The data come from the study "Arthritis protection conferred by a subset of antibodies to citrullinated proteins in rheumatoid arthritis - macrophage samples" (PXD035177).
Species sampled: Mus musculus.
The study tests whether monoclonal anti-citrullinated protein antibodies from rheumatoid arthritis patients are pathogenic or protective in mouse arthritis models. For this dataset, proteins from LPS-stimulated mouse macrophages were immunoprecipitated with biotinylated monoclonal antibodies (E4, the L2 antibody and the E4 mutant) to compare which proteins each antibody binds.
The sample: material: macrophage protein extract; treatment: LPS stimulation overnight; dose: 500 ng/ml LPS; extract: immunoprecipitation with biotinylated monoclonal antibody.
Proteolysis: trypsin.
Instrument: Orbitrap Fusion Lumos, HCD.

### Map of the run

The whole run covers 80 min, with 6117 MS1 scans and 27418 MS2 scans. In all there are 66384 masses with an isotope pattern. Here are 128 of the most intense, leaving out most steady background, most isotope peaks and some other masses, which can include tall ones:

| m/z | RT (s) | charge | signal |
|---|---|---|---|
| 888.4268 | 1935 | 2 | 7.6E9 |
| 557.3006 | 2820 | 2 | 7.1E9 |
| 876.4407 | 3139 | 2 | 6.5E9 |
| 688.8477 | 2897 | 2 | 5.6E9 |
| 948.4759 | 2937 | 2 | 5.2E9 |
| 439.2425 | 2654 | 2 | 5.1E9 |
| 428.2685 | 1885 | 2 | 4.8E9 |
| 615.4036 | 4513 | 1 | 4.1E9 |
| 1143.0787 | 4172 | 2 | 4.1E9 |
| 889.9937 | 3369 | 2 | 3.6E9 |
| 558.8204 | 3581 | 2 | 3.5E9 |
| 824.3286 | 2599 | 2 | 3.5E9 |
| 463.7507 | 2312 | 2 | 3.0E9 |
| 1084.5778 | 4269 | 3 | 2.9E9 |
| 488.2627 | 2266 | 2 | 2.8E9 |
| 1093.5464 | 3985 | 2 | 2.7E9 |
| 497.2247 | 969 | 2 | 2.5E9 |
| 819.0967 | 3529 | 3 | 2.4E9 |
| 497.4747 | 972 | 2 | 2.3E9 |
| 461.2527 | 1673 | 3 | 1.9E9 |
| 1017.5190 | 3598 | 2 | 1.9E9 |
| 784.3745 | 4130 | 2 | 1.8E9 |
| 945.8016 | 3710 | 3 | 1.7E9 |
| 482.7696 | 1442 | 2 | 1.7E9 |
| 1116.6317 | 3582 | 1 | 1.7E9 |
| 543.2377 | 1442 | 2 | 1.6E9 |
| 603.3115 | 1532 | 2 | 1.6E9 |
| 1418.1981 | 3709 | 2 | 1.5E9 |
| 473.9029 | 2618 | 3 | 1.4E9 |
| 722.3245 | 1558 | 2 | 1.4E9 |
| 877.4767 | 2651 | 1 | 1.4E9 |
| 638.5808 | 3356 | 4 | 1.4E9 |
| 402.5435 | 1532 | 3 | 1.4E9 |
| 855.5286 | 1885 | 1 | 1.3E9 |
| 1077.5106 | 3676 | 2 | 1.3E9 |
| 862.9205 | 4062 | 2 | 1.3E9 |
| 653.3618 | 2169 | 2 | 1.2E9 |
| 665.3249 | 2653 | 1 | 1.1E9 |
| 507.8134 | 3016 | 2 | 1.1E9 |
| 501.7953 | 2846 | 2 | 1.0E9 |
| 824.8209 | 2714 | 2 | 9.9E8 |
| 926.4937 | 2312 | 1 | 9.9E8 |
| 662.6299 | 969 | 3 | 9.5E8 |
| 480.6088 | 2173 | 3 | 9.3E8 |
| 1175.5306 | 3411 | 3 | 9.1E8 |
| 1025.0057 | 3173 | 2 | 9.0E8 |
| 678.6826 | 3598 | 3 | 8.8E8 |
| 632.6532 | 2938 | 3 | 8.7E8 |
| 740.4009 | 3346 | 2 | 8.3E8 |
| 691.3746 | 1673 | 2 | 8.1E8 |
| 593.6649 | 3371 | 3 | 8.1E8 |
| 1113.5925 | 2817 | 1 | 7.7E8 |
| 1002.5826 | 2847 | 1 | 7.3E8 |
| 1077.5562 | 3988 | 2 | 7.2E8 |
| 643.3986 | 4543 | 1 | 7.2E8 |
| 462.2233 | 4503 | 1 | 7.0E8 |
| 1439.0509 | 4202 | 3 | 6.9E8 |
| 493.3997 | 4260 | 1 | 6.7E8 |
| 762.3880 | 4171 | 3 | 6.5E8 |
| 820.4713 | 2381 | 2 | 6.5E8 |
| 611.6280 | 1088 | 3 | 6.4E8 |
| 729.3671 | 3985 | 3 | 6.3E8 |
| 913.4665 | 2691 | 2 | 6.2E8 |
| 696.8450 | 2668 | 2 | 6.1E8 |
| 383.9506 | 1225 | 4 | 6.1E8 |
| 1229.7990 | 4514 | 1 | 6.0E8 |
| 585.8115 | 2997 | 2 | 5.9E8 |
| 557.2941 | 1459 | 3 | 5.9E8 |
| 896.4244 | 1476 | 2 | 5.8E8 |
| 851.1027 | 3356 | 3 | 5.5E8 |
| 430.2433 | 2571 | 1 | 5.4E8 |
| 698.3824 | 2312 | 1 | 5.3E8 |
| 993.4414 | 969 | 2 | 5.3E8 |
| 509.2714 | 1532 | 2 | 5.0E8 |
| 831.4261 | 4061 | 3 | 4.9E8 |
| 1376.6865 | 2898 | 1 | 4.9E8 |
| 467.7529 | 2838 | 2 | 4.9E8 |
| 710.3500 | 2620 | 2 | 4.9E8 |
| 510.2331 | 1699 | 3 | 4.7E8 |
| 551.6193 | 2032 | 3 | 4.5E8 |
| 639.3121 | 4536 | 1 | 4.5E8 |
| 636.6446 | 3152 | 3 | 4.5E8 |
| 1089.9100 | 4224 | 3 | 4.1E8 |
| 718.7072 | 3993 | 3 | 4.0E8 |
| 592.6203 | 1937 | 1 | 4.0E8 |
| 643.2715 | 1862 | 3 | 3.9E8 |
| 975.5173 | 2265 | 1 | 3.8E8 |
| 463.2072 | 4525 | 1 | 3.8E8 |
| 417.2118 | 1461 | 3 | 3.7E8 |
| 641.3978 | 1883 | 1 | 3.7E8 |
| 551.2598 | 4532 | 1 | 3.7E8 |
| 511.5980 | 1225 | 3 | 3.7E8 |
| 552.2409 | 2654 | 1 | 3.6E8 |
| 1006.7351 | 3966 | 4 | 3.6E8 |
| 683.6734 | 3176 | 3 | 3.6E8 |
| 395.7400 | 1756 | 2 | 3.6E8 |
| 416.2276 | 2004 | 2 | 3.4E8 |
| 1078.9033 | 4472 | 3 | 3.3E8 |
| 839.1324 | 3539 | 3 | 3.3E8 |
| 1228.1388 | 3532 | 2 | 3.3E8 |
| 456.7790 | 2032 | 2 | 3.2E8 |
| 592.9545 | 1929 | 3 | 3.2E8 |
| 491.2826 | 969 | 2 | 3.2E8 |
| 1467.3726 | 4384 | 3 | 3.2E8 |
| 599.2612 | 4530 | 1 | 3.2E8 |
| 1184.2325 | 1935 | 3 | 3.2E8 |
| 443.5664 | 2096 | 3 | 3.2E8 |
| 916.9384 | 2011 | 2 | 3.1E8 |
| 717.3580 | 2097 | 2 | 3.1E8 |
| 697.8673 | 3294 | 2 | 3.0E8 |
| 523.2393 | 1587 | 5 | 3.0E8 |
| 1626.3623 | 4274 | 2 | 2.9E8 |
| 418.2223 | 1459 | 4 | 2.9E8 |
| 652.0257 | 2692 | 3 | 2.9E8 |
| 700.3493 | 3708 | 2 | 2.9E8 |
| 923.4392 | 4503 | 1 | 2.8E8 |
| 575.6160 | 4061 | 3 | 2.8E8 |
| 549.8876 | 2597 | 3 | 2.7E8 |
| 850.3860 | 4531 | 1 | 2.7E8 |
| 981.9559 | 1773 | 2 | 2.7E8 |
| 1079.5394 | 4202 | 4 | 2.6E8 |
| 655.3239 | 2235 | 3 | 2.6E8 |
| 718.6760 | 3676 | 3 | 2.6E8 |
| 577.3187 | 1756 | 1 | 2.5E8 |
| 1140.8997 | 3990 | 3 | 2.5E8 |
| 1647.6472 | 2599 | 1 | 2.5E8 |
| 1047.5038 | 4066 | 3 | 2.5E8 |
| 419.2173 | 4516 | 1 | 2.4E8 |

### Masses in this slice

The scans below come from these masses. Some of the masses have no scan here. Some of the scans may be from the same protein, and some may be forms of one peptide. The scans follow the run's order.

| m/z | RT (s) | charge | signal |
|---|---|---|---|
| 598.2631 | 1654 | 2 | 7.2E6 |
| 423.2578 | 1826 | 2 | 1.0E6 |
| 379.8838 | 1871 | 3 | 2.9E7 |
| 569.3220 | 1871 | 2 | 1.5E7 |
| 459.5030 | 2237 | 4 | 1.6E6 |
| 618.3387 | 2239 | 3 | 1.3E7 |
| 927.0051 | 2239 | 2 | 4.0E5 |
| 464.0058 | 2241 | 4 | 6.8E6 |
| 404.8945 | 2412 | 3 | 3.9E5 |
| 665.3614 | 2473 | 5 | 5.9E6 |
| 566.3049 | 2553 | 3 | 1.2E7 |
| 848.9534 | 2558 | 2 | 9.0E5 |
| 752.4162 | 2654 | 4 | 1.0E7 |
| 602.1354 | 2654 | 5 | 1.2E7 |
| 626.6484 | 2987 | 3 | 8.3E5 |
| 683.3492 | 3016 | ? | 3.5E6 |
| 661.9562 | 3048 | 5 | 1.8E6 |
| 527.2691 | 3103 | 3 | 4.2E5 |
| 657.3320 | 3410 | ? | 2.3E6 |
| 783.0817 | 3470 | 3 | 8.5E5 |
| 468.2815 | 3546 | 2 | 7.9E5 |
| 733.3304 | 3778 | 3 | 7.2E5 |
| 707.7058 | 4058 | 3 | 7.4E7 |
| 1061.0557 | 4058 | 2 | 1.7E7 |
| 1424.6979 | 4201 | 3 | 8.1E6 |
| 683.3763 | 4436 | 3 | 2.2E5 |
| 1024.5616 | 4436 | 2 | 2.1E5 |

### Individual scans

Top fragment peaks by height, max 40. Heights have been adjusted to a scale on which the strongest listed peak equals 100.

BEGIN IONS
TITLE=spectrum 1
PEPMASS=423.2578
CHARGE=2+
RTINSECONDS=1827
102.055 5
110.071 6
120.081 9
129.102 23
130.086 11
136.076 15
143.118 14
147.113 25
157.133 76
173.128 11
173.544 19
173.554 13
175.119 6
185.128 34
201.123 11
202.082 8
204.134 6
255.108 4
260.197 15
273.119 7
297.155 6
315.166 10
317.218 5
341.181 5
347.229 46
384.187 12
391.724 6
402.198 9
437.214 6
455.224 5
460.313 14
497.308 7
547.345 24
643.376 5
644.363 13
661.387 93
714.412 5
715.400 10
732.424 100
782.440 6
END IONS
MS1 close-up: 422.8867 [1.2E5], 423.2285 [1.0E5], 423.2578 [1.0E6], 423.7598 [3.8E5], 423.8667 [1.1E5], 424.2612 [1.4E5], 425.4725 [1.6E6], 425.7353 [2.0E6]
Peptide call: LANSISLK
How sure: 99%
From: Sterile alpha motif domain-containing protein 9-like (Samd9l, Q69Z37)
Identified fragments:
| m/z | ion |
|---|---|
| 147.113 | y1 |
| 260.197 | y2 |
| 347.229 | y3 |
| 460.313 | y4 |
| 547.345 | y5 |
| 661.387 | y6 |
| 732.424 | y7 |
| 185.128 | b2 |
| 129.102 | y1-18 |
| 130.086 | y1-17 |
| 643.376 | y6-18 |
| 644.363 | y6-17 |
| 714.412 | y7-18 |
| 715.400 | y7-17 |
| 157.133 | a2 |
| 173.128 | internal SI-28 |
| 201.123 | internal SI |
| 202.082 | internal NS |
| 255.108 | internal ANS-18 |
| 273.119 | internal ANS |
| 297.155 | internal NSI-18 |
| 315.166 | internal NSI |
| 402.198 | internal NSIS |

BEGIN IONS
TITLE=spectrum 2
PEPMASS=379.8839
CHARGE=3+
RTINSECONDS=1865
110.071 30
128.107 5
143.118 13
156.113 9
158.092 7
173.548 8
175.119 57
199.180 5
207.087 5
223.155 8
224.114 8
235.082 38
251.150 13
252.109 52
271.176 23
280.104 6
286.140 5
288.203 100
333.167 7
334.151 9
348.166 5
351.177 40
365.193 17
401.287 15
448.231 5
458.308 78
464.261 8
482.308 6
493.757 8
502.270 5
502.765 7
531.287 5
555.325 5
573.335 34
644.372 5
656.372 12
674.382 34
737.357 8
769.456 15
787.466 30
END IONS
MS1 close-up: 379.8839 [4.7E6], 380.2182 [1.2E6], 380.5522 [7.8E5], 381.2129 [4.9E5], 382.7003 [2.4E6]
Peptide call: VNHLTDGIIR
How sure: 99%
From: Cis-aconitate decarboxylase (Acod1, P54987)
Identified fragments:
| m/z | ion |
|---|---|
| 175.119 | y1 |
| 288.203 | y2 |
| 401.287 | y3 |
| 458.308 | y4 |
| 573.335 | y5 |
| 674.382 | y6 |
| 787.466 | y7 |
| 351.177 | b3 |
| 464.261 | b4 |
| 737.357 | b7 |
| 158.092 | y1-17 |
| 271.176 | y2-17 |
| 555.325 | y5-18 |
| 656.372 | y6-18 |
| 769.456 | y7-18 |
| 333.167 | b3-18 |
| 334.151 | b3-17 |
| 223.155 | internal HL-28 |
| 224.114 | internal NH-28 |
| 251.150 | internal HL |
| 252.109 | internal NH |
| 286.140 | internal DGI |
| 365.193 | internal NHL |
| 110.071 | immonium H |

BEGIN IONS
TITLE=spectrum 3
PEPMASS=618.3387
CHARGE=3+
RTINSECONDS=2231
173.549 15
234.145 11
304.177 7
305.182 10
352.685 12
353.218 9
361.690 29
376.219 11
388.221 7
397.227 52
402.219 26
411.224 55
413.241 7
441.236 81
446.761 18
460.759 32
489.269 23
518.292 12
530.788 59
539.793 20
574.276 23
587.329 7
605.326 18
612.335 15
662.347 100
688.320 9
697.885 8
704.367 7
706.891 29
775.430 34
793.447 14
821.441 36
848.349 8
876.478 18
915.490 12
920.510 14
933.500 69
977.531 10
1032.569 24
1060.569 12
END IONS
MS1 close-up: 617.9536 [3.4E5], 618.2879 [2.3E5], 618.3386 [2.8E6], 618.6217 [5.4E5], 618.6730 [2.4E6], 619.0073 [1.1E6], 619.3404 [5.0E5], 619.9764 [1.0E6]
Peptide call: RFHPPSVVGTLGSAAAASK
How sure: 99%
From: Cis-aconitate decarboxylase (Acod1, P54987)
Identified fragments:
| m/z | ion |
|---|---|
| 234.145 | y2 |
| 305.182 | y3 |
| 376.219 | y4 |
| 518.292 | y6 |
| 605.326 | y7 |
| 662.347 | y8 |
| 775.430 | y9 |
| 388.221 | y9^2 |
| 876.478 | y10 |
| 933.500 | y11 |
| 1032.569 | y12 |
| 706.891 | y16^2 |
| 304.177 | b2 |
| 441.236 | b3 |
| 361.690 | b6^2 |
| 821.441 | b7 |
| 411.224 | b7^2 |
| 920.510 | b8 |
| 460.759 | b8^2 |
| 977.531 | b9 |
| 489.269 | b9^2 |
| 539.793 | b10^2 |
| 915.490 | y11-18 |
| 697.885 | y16-18^2 |
| 704.367 | b6-18 |
| 352.685 | b6-18^2 |
| 402.219 | b7-18^2 |
| 1060.569 | b10-18 |
| 530.788 | b10-18^2 |
| 587.329 | b11-18^2 |
| 413.241 | a3 |
| 793.447 | a7 |
| 612.335 | parent-18^3 |

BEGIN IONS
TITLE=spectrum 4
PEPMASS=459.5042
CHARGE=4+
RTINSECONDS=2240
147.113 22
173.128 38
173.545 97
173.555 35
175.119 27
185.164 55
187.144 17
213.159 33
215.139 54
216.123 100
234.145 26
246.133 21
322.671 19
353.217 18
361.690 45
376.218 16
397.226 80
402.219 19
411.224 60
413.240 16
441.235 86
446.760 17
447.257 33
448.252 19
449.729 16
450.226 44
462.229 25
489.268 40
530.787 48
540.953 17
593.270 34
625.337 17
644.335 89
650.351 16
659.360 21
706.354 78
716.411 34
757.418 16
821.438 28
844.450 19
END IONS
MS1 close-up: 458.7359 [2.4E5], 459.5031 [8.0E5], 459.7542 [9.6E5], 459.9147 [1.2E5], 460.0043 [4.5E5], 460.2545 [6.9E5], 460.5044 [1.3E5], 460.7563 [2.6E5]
Compared with scan 3, the neutral mass is about 18.01 Da lighter. The peaks in common include scan 3's b3, b6^2, b7, b7^2, b9^2, y2 and y4. Moved by the same mass: that scan's y8 to 644.335, y9 to 757.418.
Peptide call: RFHPPSVVGTLGS(-18.01)AAAASK
How sure: 85%
From: Cis-aconitate decarboxylase (Acod1, P54987)
Identified fragments:
| m/z | ion |
|---|---|
| 147.113 | y1 |
| 234.145 | y2 |
| 376.218 | y4 |
| 447.257 | y5 |
| 644.335 | y8 |
| 322.671 | y8^2 |
| 757.418 | y9 |
| 441.235 | b3 |
| 361.690 | b6^2 |
| 821.438 | b7 |
| 411.224 | b7^2 |
| 489.268 | b9^2 |
| 659.360 | b13^2 |
| 449.729 | y11-17^2 |
| 402.219 | b7-18^2 |
| 530.787 | b10-18^2 |
| 650.351 | b13-18^2 |
| 413.240 | a3 |
| 187.144 | internal TL-28 |
| 215.139 | internal TL |

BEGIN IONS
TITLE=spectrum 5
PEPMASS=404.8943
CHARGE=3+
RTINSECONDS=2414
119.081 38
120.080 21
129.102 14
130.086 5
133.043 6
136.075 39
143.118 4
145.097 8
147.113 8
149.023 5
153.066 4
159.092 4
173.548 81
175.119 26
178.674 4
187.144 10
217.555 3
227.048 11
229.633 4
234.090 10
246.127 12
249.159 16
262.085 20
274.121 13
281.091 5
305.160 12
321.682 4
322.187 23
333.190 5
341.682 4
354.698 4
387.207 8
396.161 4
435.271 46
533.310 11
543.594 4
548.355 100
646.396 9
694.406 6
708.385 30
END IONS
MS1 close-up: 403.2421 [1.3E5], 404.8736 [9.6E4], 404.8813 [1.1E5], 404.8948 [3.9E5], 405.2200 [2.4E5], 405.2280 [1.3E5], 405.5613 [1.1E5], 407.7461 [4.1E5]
Peptide call: none found

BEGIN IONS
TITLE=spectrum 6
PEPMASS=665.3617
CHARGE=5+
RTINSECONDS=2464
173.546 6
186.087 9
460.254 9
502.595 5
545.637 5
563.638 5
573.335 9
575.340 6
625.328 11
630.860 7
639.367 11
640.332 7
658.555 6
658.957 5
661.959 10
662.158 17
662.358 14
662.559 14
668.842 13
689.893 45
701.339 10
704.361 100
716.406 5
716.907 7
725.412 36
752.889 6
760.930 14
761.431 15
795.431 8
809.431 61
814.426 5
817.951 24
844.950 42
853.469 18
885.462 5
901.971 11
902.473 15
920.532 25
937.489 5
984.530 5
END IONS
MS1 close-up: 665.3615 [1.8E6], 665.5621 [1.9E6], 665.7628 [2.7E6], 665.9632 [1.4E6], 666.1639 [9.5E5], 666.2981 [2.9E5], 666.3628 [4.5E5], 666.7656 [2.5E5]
Peptide call: C(+57.02)REALAIAVSHAGAPIANAATQTKPLHIGNAAK
How sure: 99%
From: Cis-aconitate decarboxylase (Acod1, P54987)
Identified fragments:
| m/z | ion |
|---|---|
| 460.254 | y5 |
| 573.335 | y6 |
| 920.532 | y9 |
| 575.340 | y11^2 |
| 639.367 | y12^2 |
| 689.893 | y13^2 |
| 725.412 | y14^2 |
| 760.930 | y15^2 |
| 817.951 | y16^2 |
| 545.637 | y16^3 |
| 853.469 | y17^2 |
| 701.339 | b6 |
| 814.426 | b7 |
| 885.462 | b8 |
| 984.530 | b9 |
| 640.332 | b12^2 |
| 668.842 | b13^2 |
| 704.361 | b14^2 |
| 752.889 | b15^2 |
| 809.431 | b16^2 |
| 844.950 | b17^2 |
| 563.638 | b17^3 |
| 901.971 | b18^2 |
| 937.489 | b19^2 |
| 625.328 | b19^3 |
| 630.860 | y12-17^2 |
| 716.406 | y14-18^2 |
| 661.959 | parent-17^5 |
| 186.087 | internal AN |
| 662.158 | parent-17^5 iso1 |
| 662.358 | parent-17^5 iso2 |
| 662.559 | parent-17^5 iso3 |
| 716.907 | y14-18^2 iso1 |
| 761.431 | y15^2 iso1 |
| 902.473 | b18^2 iso1 |

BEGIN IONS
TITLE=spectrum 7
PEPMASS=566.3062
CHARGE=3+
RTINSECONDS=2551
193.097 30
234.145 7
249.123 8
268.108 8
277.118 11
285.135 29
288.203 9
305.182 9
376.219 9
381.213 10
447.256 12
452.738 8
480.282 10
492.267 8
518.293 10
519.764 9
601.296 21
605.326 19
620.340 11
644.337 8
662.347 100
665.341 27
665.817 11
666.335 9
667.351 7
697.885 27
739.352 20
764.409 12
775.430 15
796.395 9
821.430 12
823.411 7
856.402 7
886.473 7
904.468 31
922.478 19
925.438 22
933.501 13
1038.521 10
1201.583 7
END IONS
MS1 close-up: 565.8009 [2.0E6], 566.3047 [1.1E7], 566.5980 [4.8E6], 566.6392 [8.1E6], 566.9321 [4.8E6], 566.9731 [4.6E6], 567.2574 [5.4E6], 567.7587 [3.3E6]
Compared with scan 3, the neutral mass is about 156.10 Da lighter. The peaks in common include that scan's y2, y3, y4, y6, y7, y8, y9 and y11. Shifted by that mass: that scan's b3 to 285.135 (b2 here), b7 to 665.341 (b6 here), b8 to 764.409 (b7 here), b9 to 821.430 (b8 here).
Peptide call: FHPPSVVGTLGSAAAASK
How sure: 99%
From: Cis-aconitate decarboxylase (Acod1, P54987)
Identified fragments:
| m/z | ion |
|---|---|
| 234.145 | y2 |
| 305.182 | y3 |
| 376.219 | y4 |
| 447.256 | y5 |
| 518.293 | y6 |
| 605.326 | y7 |
| 662.347 | y8 |
| 775.430 | y9 |
| 933.501 | y11 |
| 285.135 | b2 |
| 665.341 | b6 |
| 764.409 | b7 |
| 821.430 | b8 |
| 922.478 | b9 |
| 644.337 | y8-18 |
| 697.885 | y16-18^2 |
| 904.468 | b9-18 |
| 452.738 | b9-18^2 |
| 381.213 | internal PPSV |
| 480.282 | internal PPSVV |

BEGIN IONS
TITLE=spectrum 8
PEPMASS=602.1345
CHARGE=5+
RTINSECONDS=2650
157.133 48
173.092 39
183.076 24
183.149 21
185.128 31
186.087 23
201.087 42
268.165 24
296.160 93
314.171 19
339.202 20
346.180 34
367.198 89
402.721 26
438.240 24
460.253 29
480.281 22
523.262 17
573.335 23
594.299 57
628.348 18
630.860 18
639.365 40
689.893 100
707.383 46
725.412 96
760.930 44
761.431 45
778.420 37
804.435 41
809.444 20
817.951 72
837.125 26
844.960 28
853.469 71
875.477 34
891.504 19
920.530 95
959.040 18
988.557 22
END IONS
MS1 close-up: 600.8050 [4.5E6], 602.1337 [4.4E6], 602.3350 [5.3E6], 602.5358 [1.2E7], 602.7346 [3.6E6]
Relative to scan 6, the neutral mass is about 316.14 Da lighter. The peaks in common include that scan's y6, y9, y12^2, y13^2, y14^2, y15^2, y16^2 and y17^2.
Peptide call: EALAIAVSHAGAPIANAATQTKPLHIGNAAK
How sure: 90%
From: Cis-aconitate decarboxylase (Acod1, P54987)
Identified fragments:
| m/z | ion |
|---|---|
| 460.253 | y5 |
| 573.335 | y6 |
| 920.530 | y9 |
| 639.365 | y12^2 |
| 689.893 | y13^2 |
| 725.412 | y14^2 |
| 760.930 | y15^2 |
| 817.951 | y16^2 |
| 853.469 | y17^2 |
| 837.125 | y26^3 |
| 201.087 | b2 |
| 314.171 | b3 |
| 630.860 | y12-17^2 |
| 809.444 | y16-17^2 |
| 844.960 | y17-17^2 |
| 183.076 | b2-18 |
| 296.160 | b3-18 |
| 367.198 | b4-18 |
| 480.281 | b5-18 |
| 173.092 | a2 |
| 157.133 | internal AL-28 |
| 185.128 | internal AL |
| 186.087 | internal AN |
| 339.202 | internal GAPI |
| 761.431 | y15^2 iso1 |

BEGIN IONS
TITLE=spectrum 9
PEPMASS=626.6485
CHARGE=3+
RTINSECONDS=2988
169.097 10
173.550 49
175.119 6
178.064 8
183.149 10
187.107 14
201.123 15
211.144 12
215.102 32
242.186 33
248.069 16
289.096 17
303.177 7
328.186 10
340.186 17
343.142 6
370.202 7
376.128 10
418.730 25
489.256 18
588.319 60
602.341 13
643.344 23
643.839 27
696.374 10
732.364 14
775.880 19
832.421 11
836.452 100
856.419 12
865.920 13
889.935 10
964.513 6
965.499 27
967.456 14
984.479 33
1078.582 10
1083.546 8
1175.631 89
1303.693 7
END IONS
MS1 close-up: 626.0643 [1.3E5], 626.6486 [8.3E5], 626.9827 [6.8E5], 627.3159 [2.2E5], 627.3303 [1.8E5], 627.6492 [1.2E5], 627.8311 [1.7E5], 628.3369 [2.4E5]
Peptide call: VDLSC(+57.02)QPLEPHLWQR
How sure: 99%
From: Sterile alpha motif domain-containing protein 9-like (Samd9l, Q69Z37)
Identified fragments:
| m/z | ion |
|---|---|
| 175.119 | y1 |
| 303.177 | y2 |
| 489.256 | y3 |
| 602.341 | y4 |
| 370.202 | y5^2 |
| 836.452 | y6 |
| 418.730 | y6^2 |
| 965.499 | y7 |
| 1078.582 | y8 |
| 1175.631 | y9 |
| 588.319 | y9^2 |
| 1303.693 | y10 |
| 732.364 | y11^2 |
| 775.880 | y12^2 |
| 832.421 | y13^2 |
| 889.935 | y14^2 |
| 215.102 | b2 |
| 328.186 | b3 |
| 643.344 | y10-18^2 |
| 643.839 | y10-17^2 |
| 187.107 | a2 |
| 183.149 | internal PL-28 |
| 201.123 | internal LS |
| 211.144 | internal PL |
| 248.069 | internal SC(+57.02) |
| 289.096 | internal C(+57.02)Q |
| 340.186 | internal PLE |
| 376.128 | internal SC(+57.02)Q |

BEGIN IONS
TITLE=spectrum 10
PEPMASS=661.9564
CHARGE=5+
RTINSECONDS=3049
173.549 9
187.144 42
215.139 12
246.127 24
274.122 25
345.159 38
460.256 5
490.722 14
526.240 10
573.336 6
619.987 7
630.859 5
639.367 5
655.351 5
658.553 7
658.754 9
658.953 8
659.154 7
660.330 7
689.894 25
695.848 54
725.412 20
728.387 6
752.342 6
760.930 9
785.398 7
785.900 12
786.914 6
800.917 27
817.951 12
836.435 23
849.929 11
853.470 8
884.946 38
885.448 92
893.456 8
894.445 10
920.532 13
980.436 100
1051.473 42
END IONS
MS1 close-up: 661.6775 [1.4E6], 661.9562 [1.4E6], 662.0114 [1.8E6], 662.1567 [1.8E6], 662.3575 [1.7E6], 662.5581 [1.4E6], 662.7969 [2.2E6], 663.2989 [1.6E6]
Peptide call: C(+39.99)REALAIAVSHAGAPIANAATQTKPLHIGNAAK
How sure: 30%
From: Cis-aconitate decarboxylase (Acod1, P54987), if the peptide is right
Identified fragments:
| m/z | ion |
|---|---|
| 460.256 | y5 |
| 573.336 | y6 |
| 920.532 | y9 |
| 639.367 | y12^2 |
| 689.894 | y13^2 |
| 725.412 | y14^2 |
| 760.930 | y15^2 |
| 817.951 | y16^2 |
| 853.470 | y17^2 |
| 660.330 | b13^2 |
| 695.848 | b14^2 |
| 800.917 | b16^2 |
| 836.435 | b17^2 |
| 893.456 | b18^2 |
| 630.859 | y12-17^2 |
| 884.946 | b18-17^2 |
| 658.553 | parent-17^5 |
| 658.754 | parent-17^5 iso1 |
| 658.953 | parent-17^5 iso2 |
| 659.154 | parent-17^5 iso3 |

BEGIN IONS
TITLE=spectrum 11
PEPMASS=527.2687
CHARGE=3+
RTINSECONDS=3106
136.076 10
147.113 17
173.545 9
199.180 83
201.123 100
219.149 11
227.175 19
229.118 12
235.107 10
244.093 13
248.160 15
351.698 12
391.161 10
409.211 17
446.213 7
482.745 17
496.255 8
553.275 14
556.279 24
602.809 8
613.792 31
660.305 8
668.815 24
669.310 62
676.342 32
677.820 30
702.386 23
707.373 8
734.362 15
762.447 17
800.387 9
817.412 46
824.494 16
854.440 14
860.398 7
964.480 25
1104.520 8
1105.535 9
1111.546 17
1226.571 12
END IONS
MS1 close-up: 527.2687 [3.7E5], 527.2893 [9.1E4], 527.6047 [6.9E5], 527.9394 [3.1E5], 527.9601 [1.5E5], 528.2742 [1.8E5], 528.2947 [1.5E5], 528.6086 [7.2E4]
Peptide call: DIFVNHFNTMITK
How sure: 99%
From: Sterile alpha motif domain-containing protein 9-like (Samd9l, Q69Z37)
Identified fragments:
| m/z | ion |
|---|---|
| 147.113 | y1 |
| 248.160 | y2 |
| 707.373 | y6 |
| 854.440 | y7 |
| 496.255 | y8^2 |
| 1105.535 | y9 |
| 553.275 | y9^2 |
| 602.809 | y10^2 |
| 676.342 | y11^2 |
| 229.118 | b2 |
| 201.123 | a2 |

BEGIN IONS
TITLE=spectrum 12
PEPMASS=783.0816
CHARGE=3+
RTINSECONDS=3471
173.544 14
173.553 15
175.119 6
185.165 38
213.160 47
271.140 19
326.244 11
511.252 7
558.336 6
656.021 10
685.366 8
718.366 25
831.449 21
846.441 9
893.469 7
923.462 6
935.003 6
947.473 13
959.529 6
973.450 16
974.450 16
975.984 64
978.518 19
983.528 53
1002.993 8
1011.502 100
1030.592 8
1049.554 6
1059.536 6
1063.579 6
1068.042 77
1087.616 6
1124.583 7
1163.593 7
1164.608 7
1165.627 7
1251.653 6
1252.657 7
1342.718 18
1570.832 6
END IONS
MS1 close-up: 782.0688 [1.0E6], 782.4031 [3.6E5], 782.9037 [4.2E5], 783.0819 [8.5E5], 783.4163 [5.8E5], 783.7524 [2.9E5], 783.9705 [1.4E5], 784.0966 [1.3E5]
Peptide call: VLIAGSDRFPQNAFIC(+57.02)QALAR
How sure: 99%
From: Sterile alpha motif domain-containing protein 9-like (Samd9l, Q69Z37)
Identified fragments:
| m/z | ion |
|---|---|
| 175.119 | y1 |
| 558.336 | y5 |
| 718.366 | y6 |
| 831.449 | y7 |
| 978.518 | y8 |
| 1049.554 | y9 |
| 1163.593 | y10 |
| 846.441 | y14^2 |
| 947.473 | y16^2 |
| 975.984 | y17^2 |
| 1011.502 | y18^2 |
| 1068.042 | y19^2 |
| 1124.583 | y20^2 |
| 213.160 | b2 |
| 326.244 | b3 |
| 959.529 | b9 |
| 685.366 | b13^2 |
| 1002.993 | y18-17^2 |
| 1059.536 | y19-17^2 |
| 185.165 | a2 |

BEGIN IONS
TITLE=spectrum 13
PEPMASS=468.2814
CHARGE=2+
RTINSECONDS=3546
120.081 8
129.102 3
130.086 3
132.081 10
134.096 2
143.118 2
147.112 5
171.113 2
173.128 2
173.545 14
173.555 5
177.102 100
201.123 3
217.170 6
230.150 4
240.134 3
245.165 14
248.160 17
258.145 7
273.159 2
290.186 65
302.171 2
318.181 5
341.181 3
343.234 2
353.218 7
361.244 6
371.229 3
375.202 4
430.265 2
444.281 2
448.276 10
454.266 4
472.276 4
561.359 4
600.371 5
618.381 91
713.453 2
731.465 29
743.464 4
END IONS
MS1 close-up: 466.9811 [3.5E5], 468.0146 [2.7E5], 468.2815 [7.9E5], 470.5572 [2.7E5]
Peptide call: (+57.02)-FLGLSLTK
How sure: 85%
From: Cis-aconitate decarboxylase (Acod1, P54987)
Identified fragments:
| m/z | ion |
|---|---|
| 147.112 | y1 |
| 248.160 | y2 |
| 361.244 | y3 |
| 448.276 | y4 |
| 561.359 | y5 |
| 618.381 | y6 |
| 731.465 | y7 |
| 318.181 | b2 |
| 375.202 | b3 |
| 129.102 | y1-18 |
| 130.086 | y1-17 |
| 230.150 | y2-18 |
| 343.234 | y3-18 |
| 430.265 | y4-18 |
| 600.371 | y6-18 |
| 713.453 | y7-18 |
| 177.102 | a1 |
| 290.186 | a2 |
| 143.118 | internal LG-28 |
| 171.113 | internal LG |
| 173.128 | internal LS-28 |
| 201.123 | internal LS |
| 240.134 | internal GLS-18 |
| 258.145 | internal GLS |
| 302.171 | internal SLT |
| 371.229 | internal LGLS |
| 120.081 | immonium F |

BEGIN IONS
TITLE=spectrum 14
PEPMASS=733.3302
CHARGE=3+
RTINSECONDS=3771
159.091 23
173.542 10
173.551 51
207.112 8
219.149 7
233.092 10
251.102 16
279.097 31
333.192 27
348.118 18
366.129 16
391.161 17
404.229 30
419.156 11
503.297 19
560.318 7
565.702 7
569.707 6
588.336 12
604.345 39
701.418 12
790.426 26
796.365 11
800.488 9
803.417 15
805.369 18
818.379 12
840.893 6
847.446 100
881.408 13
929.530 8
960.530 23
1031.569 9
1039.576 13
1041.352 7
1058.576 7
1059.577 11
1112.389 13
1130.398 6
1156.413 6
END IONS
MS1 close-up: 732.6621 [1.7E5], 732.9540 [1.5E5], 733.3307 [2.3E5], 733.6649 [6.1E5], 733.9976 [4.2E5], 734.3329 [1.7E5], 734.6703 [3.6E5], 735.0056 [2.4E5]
Peptide call: unknown

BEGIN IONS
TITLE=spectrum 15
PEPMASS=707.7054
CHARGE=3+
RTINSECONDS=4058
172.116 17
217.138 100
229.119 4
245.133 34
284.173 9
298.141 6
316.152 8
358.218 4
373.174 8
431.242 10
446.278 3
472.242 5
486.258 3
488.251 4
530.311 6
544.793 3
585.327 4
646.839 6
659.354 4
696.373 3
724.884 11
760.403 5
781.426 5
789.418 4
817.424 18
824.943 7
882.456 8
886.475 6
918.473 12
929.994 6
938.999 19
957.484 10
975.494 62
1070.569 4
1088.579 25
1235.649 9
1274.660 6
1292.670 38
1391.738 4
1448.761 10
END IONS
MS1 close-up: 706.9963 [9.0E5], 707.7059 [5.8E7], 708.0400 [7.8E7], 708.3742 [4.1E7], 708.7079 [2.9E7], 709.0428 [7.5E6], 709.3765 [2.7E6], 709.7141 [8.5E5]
Peptide call: MILDSLGVGFLGTGTEVFHK
How sure: 99%
From: Cis-aconitate decarboxylase (Acod1, P54987)
Identified fragments:
| m/z | ion |
|---|---|
| 284.173 | y2 |
| 431.242 | y3 |
| 530.311 | y4 |
| 659.354 | y5 |
| 760.403 | y6 |
| 817.424 | y7 |
| 918.473 | y8 |
| 975.494 | y9 |
| 488.251 | y9^2 |
| 1088.579 | y10 |
| 544.793 | y10^2 |
| 1235.649 | y11 |
| 1292.670 | y12 |
| 646.839 | y12^2 |
| 1391.738 | y13 |
| 696.373 | y13^2 |
| 1448.761 | y14 |
| 724.884 | y14^2 |
| 781.426 | y15^2 |
| 824.943 | y16^2 |
| 882.456 | y17^2 |
| 938.999 | y18^2 |
| 245.133 | b2 |
| 358.218 | b3 |
| 886.475 | b9 |
| 957.484 | y9-18 |
| 1070.569 | y10-18 |
| 1274.660 | y12-18 |
| 929.994 | y18-18^2 |
| 217.138 | a2 |
| 229.119 | internal LD |
| 298.141 | internal LDS-18 |
| 316.152 | internal LDS |
| 373.174 | internal DSLG |

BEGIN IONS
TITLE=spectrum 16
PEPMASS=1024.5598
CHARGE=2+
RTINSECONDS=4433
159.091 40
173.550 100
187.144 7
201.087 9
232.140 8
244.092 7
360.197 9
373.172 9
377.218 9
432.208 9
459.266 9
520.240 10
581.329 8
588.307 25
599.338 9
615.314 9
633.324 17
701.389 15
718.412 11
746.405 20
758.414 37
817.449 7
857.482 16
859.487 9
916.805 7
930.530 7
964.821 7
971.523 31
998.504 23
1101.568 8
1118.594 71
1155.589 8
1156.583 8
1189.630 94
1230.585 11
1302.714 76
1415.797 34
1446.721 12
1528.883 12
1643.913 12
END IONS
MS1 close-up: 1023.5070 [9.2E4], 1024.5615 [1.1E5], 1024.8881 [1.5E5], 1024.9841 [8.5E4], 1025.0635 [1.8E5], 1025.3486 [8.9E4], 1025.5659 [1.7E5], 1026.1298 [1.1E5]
Peptide call: FSGLDLLLAFNVGIEVQGR
How sure: 99%
From: Cis-aconitate decarboxylase (Acod1, P54987)
Identified fragments:
| m/z | ion |
|---|---|
| 232.140 | y2 |
| 360.197 | y3 |
| 459.266 | y4 |
| 588.307 | y5 |
| 701.389 | y6 |
| 758.414 | y7 |
| 857.482 | y8 |
| 971.523 | y9 |
| 1118.594 | y10 |
| 1189.630 | y11 |
| 1302.714 | y12 |
| 1415.797 | y13 |
| 1528.883 | y14 |
| 1643.913 | y15 |
| 520.240 | b5 |
| 633.324 | b6 |
| 746.405 | b7 |
| 859.487 | b8 |
| 930.530 | b9 |
| 1101.568 | y10-17 |
| 615.314 | b6-18 |
| 718.412 | a7 |
| 373.172 | internal SGLD |

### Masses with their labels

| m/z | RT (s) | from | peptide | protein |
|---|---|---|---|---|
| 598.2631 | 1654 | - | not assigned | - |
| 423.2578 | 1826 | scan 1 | LANSISLK | Samd9l |
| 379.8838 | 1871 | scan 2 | VNHLTDGIIR | Acod1 |
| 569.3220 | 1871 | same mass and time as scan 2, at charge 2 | VNHLTDGIIR | Acod1 |
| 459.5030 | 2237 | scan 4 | RFHPPSVVGTLGS(-18.01)AAAASK | Acod1 |
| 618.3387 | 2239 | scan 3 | RFHPPSVVGTLGSAAAASK | Acod1 |
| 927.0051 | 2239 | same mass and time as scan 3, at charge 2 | RFHPPSVVGTLGSAAAASK | Acod1 |
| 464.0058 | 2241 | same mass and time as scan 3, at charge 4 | RFHPPSVVGTLGSAAAASK | Acod1 |
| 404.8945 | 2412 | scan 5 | not assigned | - |
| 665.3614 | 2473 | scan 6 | C(+57.02)REALAIAVSHAGAPIANAATQTKPLHIGNAAK | Acod1 |
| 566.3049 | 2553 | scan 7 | FHPPSVVGTLGSAAAASK | Acod1 |
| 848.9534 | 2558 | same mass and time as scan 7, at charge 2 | FHPPSVVGTLGSAAAASK | Acod1 |
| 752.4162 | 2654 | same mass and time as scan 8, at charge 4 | EALAIAVSHAGAPIANAATQTKPLHIGNAAK | Acod1 |
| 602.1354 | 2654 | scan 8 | EALAIAVSHAGAPIANAATQTKPLHIGNAAK | Acod1 |
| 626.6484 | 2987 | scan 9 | VDLSC(+57.02)QPLEPHLWQR | Samd9l |
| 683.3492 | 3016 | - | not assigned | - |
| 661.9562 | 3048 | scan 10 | C(+39.99)REALAIAVSHAGAPIANAATQTKPLHIGNAAK (only a guess) | Acod1, if the peptide is right |
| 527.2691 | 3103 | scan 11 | DIFVNHFNTMITK | Samd9l |
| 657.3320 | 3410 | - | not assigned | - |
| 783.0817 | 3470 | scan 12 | VLIAGSDRFPQNAFIC(+57.02)QALAR | Samd9l |
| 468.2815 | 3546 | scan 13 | (+57.02)-FLGLSLTK | Acod1 |
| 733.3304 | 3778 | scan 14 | not assigned | - |
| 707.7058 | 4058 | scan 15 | MILDSLGVGFLGTGTEVFHK | Acod1 |
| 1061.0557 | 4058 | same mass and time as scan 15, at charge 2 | MILDSLGVGFLGTGTEVFHK | Acod1 |
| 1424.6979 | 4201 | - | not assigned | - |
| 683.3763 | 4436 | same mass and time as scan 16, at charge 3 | FSGLDLLLAFNVGIEVQGR | Acod1 |
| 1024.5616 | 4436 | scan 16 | FSGLDLLLAFNVGIEVQGR | Acod1 |

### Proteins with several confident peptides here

- Scans 1, 9, 11 and 12: 4 peptides of Sterile alpha motif domain-containing protein 9-like (Samd9l, Q69Z37). These scans cover residues 254-266, 496-510, 842-849 and 1061-1081 of its 1561 residues.
- Scans 2, 3, 4, 6, 7, 8, 13, 15 and 16: 8 peptides of Cis-aconitate decarboxylase (Acod1, P54987). These scans cover residues 19-28, 33-52, 125-143 and 157-216 of its 488 residues. Scan 10 may belong here too.